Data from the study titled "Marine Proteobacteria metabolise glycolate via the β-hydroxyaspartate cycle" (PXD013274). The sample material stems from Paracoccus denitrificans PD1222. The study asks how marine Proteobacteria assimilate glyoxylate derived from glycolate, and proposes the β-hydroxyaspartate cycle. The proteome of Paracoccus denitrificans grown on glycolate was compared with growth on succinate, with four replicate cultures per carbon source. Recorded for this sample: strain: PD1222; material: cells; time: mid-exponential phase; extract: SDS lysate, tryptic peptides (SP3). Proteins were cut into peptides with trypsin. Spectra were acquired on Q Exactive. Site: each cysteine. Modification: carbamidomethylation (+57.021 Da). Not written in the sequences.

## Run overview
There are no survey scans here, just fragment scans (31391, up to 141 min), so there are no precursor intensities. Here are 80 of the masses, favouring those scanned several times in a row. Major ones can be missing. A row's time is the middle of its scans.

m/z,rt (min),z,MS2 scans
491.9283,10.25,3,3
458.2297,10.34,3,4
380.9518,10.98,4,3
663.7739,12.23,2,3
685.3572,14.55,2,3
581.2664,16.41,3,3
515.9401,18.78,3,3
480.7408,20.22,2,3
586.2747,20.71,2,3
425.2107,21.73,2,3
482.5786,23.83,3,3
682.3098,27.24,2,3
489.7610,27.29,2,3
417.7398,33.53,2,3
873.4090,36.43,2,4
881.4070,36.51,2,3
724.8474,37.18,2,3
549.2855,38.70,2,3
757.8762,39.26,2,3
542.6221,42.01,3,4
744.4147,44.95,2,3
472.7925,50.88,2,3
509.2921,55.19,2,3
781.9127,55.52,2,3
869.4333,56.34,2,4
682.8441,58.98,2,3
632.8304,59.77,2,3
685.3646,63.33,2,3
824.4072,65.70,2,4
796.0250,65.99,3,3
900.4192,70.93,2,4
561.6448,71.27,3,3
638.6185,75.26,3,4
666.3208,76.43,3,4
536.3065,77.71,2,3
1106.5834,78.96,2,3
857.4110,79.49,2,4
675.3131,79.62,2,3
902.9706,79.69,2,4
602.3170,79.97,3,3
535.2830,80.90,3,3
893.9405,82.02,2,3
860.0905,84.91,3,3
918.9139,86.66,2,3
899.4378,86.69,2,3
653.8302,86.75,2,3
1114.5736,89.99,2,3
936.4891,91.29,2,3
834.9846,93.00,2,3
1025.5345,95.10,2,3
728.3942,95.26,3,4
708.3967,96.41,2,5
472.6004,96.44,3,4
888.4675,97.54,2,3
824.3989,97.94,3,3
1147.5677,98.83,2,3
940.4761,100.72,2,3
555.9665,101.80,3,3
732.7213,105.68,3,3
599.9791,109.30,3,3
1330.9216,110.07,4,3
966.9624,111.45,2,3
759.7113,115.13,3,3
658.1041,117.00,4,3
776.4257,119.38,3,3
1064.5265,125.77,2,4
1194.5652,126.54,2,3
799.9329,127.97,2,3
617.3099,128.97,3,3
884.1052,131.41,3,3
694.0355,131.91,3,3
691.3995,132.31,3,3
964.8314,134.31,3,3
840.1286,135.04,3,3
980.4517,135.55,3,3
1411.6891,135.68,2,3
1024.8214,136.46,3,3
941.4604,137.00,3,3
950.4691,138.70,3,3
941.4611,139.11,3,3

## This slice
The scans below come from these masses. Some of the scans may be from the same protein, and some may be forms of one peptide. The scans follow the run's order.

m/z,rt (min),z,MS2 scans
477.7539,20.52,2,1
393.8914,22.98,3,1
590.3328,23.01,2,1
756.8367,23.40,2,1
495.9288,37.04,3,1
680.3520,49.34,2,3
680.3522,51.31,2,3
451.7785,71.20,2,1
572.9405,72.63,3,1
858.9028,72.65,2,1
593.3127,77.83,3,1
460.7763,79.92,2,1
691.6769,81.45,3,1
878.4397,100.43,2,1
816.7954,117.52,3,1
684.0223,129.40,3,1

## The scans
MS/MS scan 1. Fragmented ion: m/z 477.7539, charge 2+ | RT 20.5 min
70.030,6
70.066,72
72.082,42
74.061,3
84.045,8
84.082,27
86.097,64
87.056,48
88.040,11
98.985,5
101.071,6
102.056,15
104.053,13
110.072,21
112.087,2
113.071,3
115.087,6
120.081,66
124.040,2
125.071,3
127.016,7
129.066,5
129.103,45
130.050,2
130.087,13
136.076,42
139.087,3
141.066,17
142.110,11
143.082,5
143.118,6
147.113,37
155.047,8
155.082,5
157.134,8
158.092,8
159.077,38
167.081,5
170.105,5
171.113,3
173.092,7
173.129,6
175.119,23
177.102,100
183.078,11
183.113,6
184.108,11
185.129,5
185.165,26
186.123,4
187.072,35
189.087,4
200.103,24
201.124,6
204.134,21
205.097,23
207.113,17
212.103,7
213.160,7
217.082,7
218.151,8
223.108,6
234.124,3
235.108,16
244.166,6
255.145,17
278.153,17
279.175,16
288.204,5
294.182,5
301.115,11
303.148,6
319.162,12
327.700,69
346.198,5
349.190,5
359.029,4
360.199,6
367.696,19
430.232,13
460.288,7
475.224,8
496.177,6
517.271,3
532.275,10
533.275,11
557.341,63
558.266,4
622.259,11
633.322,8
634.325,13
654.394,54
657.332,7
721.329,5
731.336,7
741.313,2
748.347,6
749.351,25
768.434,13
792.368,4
Putative IDs: {"GENPPTALR": 0.99}
Protein: Ribokinase (rbsK, A1B4F5)
Ions assigned:
imm(P)	70.066
imm(T)	74.061
imm(E-H2O)	84.045
imm(L/I)	86.097
imm(N)	87.056
imm(E)	102.056
imm(R-NH3)	112.087
y1-NH3	158.092
a2	159.077
y1	175.119
b2	187.072
y5 2+	279.175
y2	288.204
b3	301.115
y6 2+	327.700
y4	460.288
y5	557.341
y6	654.394
y7	768.434
Likely co-fragmented peptide: YAVM[+15.9949]DNAR [z=2] - b2 235.108, y3 360.199, y4 475.224, y5 622.259, y6 721.329, y7 792.368

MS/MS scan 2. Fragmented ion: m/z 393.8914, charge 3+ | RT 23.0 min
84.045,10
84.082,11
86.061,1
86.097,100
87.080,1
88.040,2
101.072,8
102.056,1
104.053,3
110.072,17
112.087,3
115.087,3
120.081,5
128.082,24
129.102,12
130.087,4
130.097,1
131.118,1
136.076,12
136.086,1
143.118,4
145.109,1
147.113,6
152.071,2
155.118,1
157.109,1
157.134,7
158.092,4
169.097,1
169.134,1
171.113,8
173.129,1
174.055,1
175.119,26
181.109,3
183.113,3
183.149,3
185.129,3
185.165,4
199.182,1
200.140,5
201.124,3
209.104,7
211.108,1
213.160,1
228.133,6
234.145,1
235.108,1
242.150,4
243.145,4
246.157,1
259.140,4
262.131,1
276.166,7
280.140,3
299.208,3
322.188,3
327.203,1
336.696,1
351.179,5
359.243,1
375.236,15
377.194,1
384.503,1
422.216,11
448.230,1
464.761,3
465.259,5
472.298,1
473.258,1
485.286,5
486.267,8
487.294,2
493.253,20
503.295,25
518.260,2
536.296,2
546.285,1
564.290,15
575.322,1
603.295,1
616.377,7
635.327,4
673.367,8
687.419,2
Putative IDs: {"HAAAAAALQVTR": 0.99}
Protein: Ribokinase (rbsK, A1B4F5)
Ions assigned:
imm(Q-NH3)	84.045
imm(L/I)	86.097
imm(Q)	101.072
imm(H)	110.072
imm(R-NH3)	112.087
y1-H2O	157.109
int AL-CO	157.134
y1-NH3	158.092
int VT-CO	173.129
y1	175.119
a2	181.109
int VT-H2O	183.113
int AL	185.129
int QV-CO	200.140
int VT	201.124
b2	209.104
int QV	228.133
int LQ	242.150
y4-H2O 2+	243.145
y2-NH3	259.140
b3-H2O	262.131
y2	276.166
b3	280.140
int AAAL	327.203
b4	351.179
y3	375.236
b5	422.216
a6	465.259
y4-H2O	485.286
y4-NH3	486.267
b6	493.253
y4	503.295
a7	536.296
b7-H2O	546.285
b7	564.290
y5	616.377
y6	687.419

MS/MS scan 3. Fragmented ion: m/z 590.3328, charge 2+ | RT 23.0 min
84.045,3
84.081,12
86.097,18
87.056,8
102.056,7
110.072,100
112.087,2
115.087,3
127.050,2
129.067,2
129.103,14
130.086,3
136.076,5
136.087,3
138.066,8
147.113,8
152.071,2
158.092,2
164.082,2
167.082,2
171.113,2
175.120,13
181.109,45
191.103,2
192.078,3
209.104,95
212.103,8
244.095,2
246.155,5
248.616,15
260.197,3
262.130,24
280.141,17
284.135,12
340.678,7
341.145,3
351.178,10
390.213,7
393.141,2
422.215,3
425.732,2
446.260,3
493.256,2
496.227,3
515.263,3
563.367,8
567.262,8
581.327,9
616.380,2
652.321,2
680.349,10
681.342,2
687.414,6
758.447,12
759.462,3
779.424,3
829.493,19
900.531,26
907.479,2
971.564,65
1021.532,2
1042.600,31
Same neutral mass as scan 2, at another charge and at about the same time. Shared peaks include that scan's b2, b3, b4, b5, b6, y1, y5 and y6.
Putative IDs: {"HAAAAAALQVTR": 0.99}
Protein: Ribokinase (rbsK, A1B4F5)
Ions assigned:
imm(Q-NH3)	84.045
imm(L/I)	86.097
imm(H)	110.072
imm(R-NH3)	112.087
y1-NH3	158.092
y1	175.120
a2	181.109
b2	209.104
b3-H2O	262.130
b3	280.141
b4	351.178
b5	422.215
b6	493.256
precursor-H2O 2+	581.327
y5	616.380
y6	687.414
y7	758.447
y8	829.493
y9	900.531
y10	971.564
y11	1042.600

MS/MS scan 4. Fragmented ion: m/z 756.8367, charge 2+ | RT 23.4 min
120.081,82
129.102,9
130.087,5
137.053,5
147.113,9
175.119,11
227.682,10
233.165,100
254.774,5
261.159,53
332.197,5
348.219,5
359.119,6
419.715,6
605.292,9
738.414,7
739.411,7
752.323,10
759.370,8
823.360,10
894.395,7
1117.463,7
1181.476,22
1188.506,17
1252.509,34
Putative IDs: {"FLAGDDAAM[+15.9949]SDQQK": 0.99}
Protein: Cytochrome-c peroxidase (Pden_0893, A1B0G0)
Ions assigned:
imm(F)	120.081
y1-H2O	129.102
y1-NH3	130.087
y1	147.113
a2	233.165
b2	261.159
b3	332.197
int AGDD	359.119
y5	605.292
y6	752.323
y7	823.360
y8	894.395
y11	1181.476
y12-CH4SO	1188.506
y12	1252.509

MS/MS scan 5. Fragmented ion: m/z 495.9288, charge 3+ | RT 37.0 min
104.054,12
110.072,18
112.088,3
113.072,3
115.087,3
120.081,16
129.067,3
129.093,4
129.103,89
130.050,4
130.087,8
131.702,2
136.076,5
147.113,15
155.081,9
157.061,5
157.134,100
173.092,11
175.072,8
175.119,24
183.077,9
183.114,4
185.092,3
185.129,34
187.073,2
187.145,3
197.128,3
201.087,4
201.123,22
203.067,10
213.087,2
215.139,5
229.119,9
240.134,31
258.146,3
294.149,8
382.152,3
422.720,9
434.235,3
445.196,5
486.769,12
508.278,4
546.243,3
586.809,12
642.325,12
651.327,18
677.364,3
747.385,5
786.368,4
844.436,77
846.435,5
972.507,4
Putative IDs: {"ALEAEKPCGEILR": 0.99}
Protein: Metal/formaldehyde-sensitive transcriptional repressor (Pden_3352, A1B7D1)
Ions assigned:
imm(R-NH3)	112.088
a2	157.134
int EA-CO	173.092
y1	175.119
int EA-H2O	183.077
b2	185.129
int GE	187.073
int EA	201.087
int EK-H2O	240.134
int EK	258.146
y7 2+	422.720
y8 2+	486.769
y10 2+	586.809
y11-H2O 2+	642.325
y11 2+	651.327
y6	747.385
y7	844.436

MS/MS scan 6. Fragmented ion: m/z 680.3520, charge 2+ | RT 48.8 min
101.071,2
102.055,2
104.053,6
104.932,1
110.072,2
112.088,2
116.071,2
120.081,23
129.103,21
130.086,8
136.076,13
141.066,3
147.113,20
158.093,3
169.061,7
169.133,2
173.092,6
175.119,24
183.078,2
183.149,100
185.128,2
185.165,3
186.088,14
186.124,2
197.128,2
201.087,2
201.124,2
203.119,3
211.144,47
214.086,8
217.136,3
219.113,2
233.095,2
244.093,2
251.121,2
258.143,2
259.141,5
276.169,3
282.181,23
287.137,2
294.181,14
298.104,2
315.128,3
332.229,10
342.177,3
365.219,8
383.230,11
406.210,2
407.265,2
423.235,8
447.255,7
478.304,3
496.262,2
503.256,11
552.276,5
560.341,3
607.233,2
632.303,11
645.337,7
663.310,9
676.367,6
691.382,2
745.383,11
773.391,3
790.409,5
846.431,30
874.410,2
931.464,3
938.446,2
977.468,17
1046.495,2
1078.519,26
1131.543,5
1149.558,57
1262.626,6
Putative IDs: {"PIATMTLEAQER": 0.90}
Protein: RNA polymerase-binding transcription factor DksA (dksA, A1AZG5)
Ions assigned:
imm(Q)	101.071
imm(E)	102.055
imm(M)	104.053
imm(R-NH3)	112.088
y1-NH3	158.093
int AT	173.092
y1	175.119
int EA-H2O	183.078
a2	183.149
int IA	185.128
int EA	201.087
b2	211.144
int TM	233.095
b3	282.181
y2-NH3	287.137
b4-H2O	365.219
b4	383.230
b5-H2O	496.262
y4	503.256
y5	632.303
y6	745.383
y7	846.431
y8	977.468
y9	1078.519
y10-H2O	1131.543
y10	1149.558

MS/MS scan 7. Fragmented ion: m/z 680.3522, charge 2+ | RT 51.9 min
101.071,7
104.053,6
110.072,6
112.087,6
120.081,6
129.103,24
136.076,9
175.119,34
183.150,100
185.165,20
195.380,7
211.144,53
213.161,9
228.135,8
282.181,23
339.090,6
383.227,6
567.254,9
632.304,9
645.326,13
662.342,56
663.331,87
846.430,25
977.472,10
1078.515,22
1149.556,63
Same precursor as scan 6, but 3 min later. The peaks in common include scan 6's b3, b4, y1, y5, y7, y8, y9 and y10.
Putative IDs: {"PIATMTLEAQER": 0.90}
Protein: RNA polymerase-binding transcription factor DksA (dksA, A1AZG5)
Ions assigned:
imm(Q)	101.071
imm(M)	104.053
imm(R-NH3)	112.087
y1	175.119
a2	183.150
b2	211.144
b3	282.181
b4	383.227
y5	632.304
y7	846.430
y8	977.472
y9	1078.515
y10	1149.556

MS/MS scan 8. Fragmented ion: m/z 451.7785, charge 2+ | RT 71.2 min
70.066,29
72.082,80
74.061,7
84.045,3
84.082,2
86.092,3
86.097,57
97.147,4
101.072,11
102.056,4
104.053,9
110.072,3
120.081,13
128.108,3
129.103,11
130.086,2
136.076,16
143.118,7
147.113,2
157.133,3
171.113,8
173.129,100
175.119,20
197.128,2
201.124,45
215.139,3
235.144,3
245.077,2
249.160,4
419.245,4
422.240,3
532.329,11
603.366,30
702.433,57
Putative IDs: {"TVVALMLR": 0.99}
Protein: Transport permease protein (Pden_5039, A1BC55)
Ions assigned:
imm(V)	72.082
a1	74.061
imm(L/I)	86.097
imm(M)	104.053
int VA-CO	143.118
int VA	171.113
a2	173.129
y1	175.119
b2	201.124
y3	419.245
y4	532.329
y5	603.366
y6	702.433

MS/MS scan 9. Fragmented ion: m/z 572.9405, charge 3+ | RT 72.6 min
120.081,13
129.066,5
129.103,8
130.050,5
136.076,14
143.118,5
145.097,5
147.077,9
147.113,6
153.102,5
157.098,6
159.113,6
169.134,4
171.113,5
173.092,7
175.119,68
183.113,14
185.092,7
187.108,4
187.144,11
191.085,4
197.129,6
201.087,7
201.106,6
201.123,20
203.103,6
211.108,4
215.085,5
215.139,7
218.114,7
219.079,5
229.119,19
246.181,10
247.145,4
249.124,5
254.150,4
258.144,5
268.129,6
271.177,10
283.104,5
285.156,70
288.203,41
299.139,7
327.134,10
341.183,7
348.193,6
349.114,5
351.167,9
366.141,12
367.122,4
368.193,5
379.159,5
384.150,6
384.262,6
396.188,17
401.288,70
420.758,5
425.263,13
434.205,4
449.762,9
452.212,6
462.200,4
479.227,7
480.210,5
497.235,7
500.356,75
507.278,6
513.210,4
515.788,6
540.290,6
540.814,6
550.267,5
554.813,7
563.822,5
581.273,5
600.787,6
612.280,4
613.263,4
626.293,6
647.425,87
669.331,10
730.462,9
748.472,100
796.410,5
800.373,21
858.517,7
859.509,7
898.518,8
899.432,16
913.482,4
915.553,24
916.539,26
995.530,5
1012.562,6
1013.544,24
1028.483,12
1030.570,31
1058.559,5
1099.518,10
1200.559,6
Putative IDs: {"GAMSGLTAEVMEDHLR": 0.99}
Protein: Metal/formaldehyde-sensitive transcriptional repressor (Pden_3352, A1B7D1)
Ions assigned:
b2	129.066
y1	175.119
y2-NH3	271.177
y2	288.203
y3	425.263
y4	540.290
y9 2+	550.267
y10 2+	600.787
y5	669.331
y6	800.373
y8	1028.483
y9	1099.518
y10	1200.559

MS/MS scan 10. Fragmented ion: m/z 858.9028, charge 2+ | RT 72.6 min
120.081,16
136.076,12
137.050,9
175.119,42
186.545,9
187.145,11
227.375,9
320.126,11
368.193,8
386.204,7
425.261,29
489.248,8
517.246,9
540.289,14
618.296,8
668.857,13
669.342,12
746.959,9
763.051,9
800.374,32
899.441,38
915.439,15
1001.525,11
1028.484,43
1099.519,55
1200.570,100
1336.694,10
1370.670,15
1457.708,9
Same neutral mass as scan 9, at another charge and at about the same time. Shared peaks include that scan's y1, y3, y4, y6, y8, y9 and y10.
Putative IDs: {"GAMSGLTAEVMEDHLR": 0.99}
Protein: Metal/formaldehyde-sensitive transcriptional repressor (Pden_3352, A1B7D1)
Ions assigned:
y1	175.119
y3	425.261
a6	489.248
b6	517.246
y4	540.289
b7	618.296
y6	800.374
y7	899.441
y8	1028.484
y9	1099.519
y10	1200.570
y12	1370.670
y13	1457.708

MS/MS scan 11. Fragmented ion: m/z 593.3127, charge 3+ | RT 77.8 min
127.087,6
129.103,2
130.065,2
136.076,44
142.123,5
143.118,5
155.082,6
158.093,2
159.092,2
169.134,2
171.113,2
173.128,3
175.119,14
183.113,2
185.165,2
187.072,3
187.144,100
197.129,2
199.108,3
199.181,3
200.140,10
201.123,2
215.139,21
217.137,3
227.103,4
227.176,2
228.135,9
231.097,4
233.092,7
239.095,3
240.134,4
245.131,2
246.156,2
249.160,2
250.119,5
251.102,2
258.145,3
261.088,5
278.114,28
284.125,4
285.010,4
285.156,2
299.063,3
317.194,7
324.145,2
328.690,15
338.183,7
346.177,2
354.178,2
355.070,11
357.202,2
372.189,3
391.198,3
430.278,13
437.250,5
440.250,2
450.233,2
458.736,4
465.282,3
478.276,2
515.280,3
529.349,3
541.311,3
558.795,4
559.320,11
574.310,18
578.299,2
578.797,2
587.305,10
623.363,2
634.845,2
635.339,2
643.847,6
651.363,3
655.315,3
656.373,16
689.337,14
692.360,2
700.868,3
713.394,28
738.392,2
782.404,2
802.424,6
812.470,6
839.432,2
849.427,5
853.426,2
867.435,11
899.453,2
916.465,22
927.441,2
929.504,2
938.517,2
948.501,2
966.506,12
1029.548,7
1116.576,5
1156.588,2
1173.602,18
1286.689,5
Putative IDs: {"TIYNLGSINIDHVYR": 0.99}
Protein: Ribokinase (rbsK, A1B4F5)
Ions assigned:
imm(Y)	136.076
int LG-CO	143.118
y1-NH3	158.093
int LG	171.113
int SI-CO	173.128
y1	175.119
int SI-H2O	183.113
a2	187.144
b2-H2O	197.129
int NL-CO	200.140
int SI	201.123
b2	215.139
int NL	228.135
int LGS-H2O	240.134
int YN-CO	250.119
int LGS	258.145
int YN	278.114
int NLG	285.156
y2	338.183
int NLGS	372.189
int IYN	391.198
y3	437.250
y7 2+	458.736
y8 2+	515.280
y9 2+	558.795
y4	574.310
y10-H2O 2+	578.299
y10-NH3 2+	578.797
y10 2+	587.305
y11-H2O 2+	634.845
y11-NH3 2+	635.339
y11 2+	643.847
y5	689.337
y12-NH3 2+	692.360
y12 2+	700.868
y13 2+	782.404
y6	802.424
y7	916.465
y8	1029.548
y9	1116.576
y10	1173.602
y11	1286.689
Likely co-fragmented peptide: LLTHWSEVVGPELAAR [z=3] - b2 227.176, y2 246.156, y3 317.194, y4 430.278, b4 465.282, y5 559.320, b5 651.363, y6 656.373, y7 713.394, b6 738.392, b7 867.435, b8 966.506

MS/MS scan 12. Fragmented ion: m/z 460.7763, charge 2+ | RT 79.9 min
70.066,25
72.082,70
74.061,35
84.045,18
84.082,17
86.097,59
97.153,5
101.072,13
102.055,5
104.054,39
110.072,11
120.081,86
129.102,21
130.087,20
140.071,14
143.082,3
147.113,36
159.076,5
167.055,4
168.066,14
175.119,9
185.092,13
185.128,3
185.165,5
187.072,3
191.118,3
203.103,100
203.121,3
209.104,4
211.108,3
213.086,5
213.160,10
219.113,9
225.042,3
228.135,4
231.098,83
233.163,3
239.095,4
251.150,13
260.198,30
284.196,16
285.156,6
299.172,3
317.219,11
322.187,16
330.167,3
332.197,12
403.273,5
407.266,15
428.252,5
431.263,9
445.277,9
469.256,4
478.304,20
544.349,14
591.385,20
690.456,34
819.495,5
Putative IDs: {"TEVLAFLK": 0.99}
Protein: Ribokinase (rbsK, A1B4F5)
Ions assigned:
imm(V)	72.082
a1	74.061
imm(E-H2O)	84.045
imm(K-NH3)	84.082
imm(L/I)	86.097
imm(E)	102.055
imm(F)	120.081
y1-H2O	129.102
y1-NH3	130.087
y1	147.113
int LA	185.128
int VL-CO	185.165
int AF-CO	191.118
a2	203.103
b2-H2O	213.086
int VL	213.160
int AF	219.113
b2	231.098
y2	260.198
int VLA	284.196
b3	330.167
int LAF	332.197
y3	407.266
int VLAF	431.263
y4	478.304
y5	591.385
y6	690.456
y7	819.495
Likely co-fragmented peptide: IHAFFSMVQGIK [z=3] - b2 251.150, y3 317.219, b3 322.187, y4 445.277, b4 469.256, y5 544.349

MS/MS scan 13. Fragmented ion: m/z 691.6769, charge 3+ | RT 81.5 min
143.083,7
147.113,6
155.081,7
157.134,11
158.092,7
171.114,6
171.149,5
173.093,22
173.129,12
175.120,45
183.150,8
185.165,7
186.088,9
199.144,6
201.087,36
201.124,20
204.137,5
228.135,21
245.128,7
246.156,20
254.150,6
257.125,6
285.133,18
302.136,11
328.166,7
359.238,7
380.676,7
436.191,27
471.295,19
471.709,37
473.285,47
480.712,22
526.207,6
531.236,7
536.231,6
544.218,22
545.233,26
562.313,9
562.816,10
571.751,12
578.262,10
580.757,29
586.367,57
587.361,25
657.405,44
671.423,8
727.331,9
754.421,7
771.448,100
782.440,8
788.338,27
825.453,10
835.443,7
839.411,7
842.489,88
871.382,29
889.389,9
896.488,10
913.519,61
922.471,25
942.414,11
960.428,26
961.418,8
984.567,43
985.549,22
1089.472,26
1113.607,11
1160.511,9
Putative IDs: {"FHDGSPFTAEAAANALNIAR": 0.99}
Protein: Extracellular solute-binding protein, family 5 (Pden_1341, A1B1Q2)
Ions assigned:
int AA	143.083
int TA-H2O	155.081
y1-NH3	158.092
int TA	173.093
y1	175.120
int AN	186.088
int AE	201.087
int LN	228.135
int PF	245.128
y2	246.156
int AAN	257.125
b2	285.133
int TAE	302.136
y3	359.238
b8-H2O 2+	436.191
b9-H2O 2+	471.709
y4	473.285
b9 2+	480.712
b5-H2O	526.207
b10-H2O 2+	536.231
b5	544.218
b10 2+	545.233
b11-H2O 2+	571.751
b11 2+	580.757
y5	586.367
y6	657.405
y7-NH3	754.421
y7	771.448
b7	788.338
y8-NH3	825.453
y8	842.489
b8-H2O	871.382
b8	889.389
y9-NH3	896.488
y9	913.519
b9-H2O	942.414
b9	960.428
y10	984.567
b10	1089.472
y11	1113.607
b11	1160.511

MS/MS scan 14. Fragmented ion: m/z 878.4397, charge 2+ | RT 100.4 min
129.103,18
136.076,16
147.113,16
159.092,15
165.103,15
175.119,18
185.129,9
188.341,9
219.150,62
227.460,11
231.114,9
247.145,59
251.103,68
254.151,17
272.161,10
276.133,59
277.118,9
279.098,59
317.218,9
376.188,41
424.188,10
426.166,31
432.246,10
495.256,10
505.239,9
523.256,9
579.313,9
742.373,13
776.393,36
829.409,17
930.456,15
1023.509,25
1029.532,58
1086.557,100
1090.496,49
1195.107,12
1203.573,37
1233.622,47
Putative IDs: {"FVEFFGPGVSALSAGDR": 0.99}
Protein: Aconitate hydratase A (Pden_3071, A1B6K8)
Ions assigned:
y1	175.119
int AL	185.129
a2	219.150
b2	247.145
int PGV	254.151
int SAL	272.161
int EF	277.118
b3	376.188
int EFF	424.188
y5	505.239
b4	523.256
y8	776.393
y11	1029.532
y12	1086.557
y13	1233.622

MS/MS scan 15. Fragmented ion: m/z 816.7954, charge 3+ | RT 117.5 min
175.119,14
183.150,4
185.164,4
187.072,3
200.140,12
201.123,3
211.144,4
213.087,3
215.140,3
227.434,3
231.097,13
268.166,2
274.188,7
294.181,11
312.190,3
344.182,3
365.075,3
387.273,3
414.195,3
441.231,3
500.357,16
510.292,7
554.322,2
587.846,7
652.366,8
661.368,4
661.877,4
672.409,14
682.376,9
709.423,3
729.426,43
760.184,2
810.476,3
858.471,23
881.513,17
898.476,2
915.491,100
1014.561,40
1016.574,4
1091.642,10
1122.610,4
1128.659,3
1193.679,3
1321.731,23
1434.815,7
Putative IDs: {"AKPGLLETAPITEIVGEGGDLLVR": 0.99}
Protein: Extracellular solute-binding protein, family 5 (Pden_1341, A1B1Q2)
Ions assigned:
y1	175.119
int PI-CO	183.150
int GE	187.072
b2	200.140
int PI	211.144
int ET-H2O	213.087
int IT	215.140
int ET	231.097
int PGL	268.166
y2	274.188
int PIT-H2O	294.181
int PIT	312.190
int LET	344.182
y3	387.273
y4	500.357
int PGLLE	510.292
int PITEI	554.322
b12-H2O 2+	587.846
b13-H2O 2+	652.366
b13 2+	661.368
y6	672.409
b7	709.423
y7	729.426
b8	810.476
y8	858.471
b9	881.513
y9-NH3	898.476
y9	915.491
y10	1014.561
b11	1091.642
b13	1321.731
b14	1434.815

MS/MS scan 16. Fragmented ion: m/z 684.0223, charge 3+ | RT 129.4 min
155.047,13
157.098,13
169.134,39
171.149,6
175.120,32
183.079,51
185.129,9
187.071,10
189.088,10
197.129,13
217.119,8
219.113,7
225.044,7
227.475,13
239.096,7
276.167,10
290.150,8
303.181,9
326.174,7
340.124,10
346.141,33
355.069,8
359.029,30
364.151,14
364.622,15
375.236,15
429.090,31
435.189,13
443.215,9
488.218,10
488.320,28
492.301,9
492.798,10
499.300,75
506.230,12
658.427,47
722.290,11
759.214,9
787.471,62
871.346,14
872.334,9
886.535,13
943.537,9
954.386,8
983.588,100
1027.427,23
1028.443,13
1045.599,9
Putative IDs: {"DTFAAFGEDLPVEGLLVTR": 0.99}
Protein: Ribokinase (rbsK, A1B4F5)
Ions assigned:
int PV-CO	169.134
y1	175.120
int GE	187.071
a2	189.088
int PV	197.129
int FA	219.113
y2	276.167
int FAA	290.150
int DLP	326.174
b3-H2O	346.141
b3	364.151
y3	375.236
b4	435.189
b5-H2O	488.218
y4	488.320
y9 2+	492.301
y9 2+ isotope	492.798
b5	506.230
y6	658.427
y7	787.471
y8	886.535
b9	954.386
y9	983.588

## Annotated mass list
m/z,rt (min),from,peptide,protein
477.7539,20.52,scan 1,GENPPTALR,rbsK
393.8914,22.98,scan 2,HAAAAAALQVTR,rbsK
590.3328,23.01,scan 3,HAAAAAALQVTR,rbsK
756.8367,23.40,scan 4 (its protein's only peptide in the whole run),FLAGDDAAM[+15.9949]SDQQK,Cytochrome-c peroxidase (A1B0G0) (rests on one peptide)
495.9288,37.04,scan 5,ALEAEKPCGEILR,Metal/formaldehyde-sensitive transcriptional repressor (A1B7D1)
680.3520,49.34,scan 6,PIATMTLEAQER,dksA
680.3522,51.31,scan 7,PIATMTLEAQER,dksA
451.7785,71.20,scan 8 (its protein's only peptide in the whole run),TVVALMLR,Transport permease protein (A1BC55) (rests on one peptide)
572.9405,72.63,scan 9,GAMSGLTAEVMEDHLR,Metal/formaldehyde-sensitive transcriptional repressor (A1B7D1)
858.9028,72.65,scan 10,GAMSGLTAEVMEDHLR,Metal/formaldehyde-sensitive transcriptional repressor (A1B7D1)
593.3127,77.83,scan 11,TIYNLGSINIDHVYR,rbsK
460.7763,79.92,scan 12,TEVLAFLK,rbsK
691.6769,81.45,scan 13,FHDGSPFTAEAAANALNIAR,"Extracellular solute-binding protein, family 5 (A1B1Q2)"
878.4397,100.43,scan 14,FVEFFGPGVSALSAGDR,Aconitate hydratase A (A1B6K8)
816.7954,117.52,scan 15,AKPGLLETAPITEIVGEGGDLLVR,"Extracellular solute-binding protein, family 5 (A1B1Q2)"
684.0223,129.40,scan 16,DTFAAFGEDLPVEGLLVTR,rbsK

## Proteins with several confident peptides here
- Scans 1, 2, 3, 11, 12 and 16: 5 peptides of Ribokinase (rbsK, A1B4F5). These scans cover residues 2-16, 184-202, 248-268 and 279-286 of its 289 residues.
- Scans 5, 9 and 10: 2 peptides of Metal/formaldehyde-sensitive transcriptional repressor (Pden_3352, A1B7D1). These scans cover residues 28-40 and 47-62 of its 90 residues.
- Scans 13 and 15: 2 peptides of Extracellular solute-binding protein, family 5 (Pden_1341, A1B1Q2). These scans cover residues 91-134 of its 500 residues.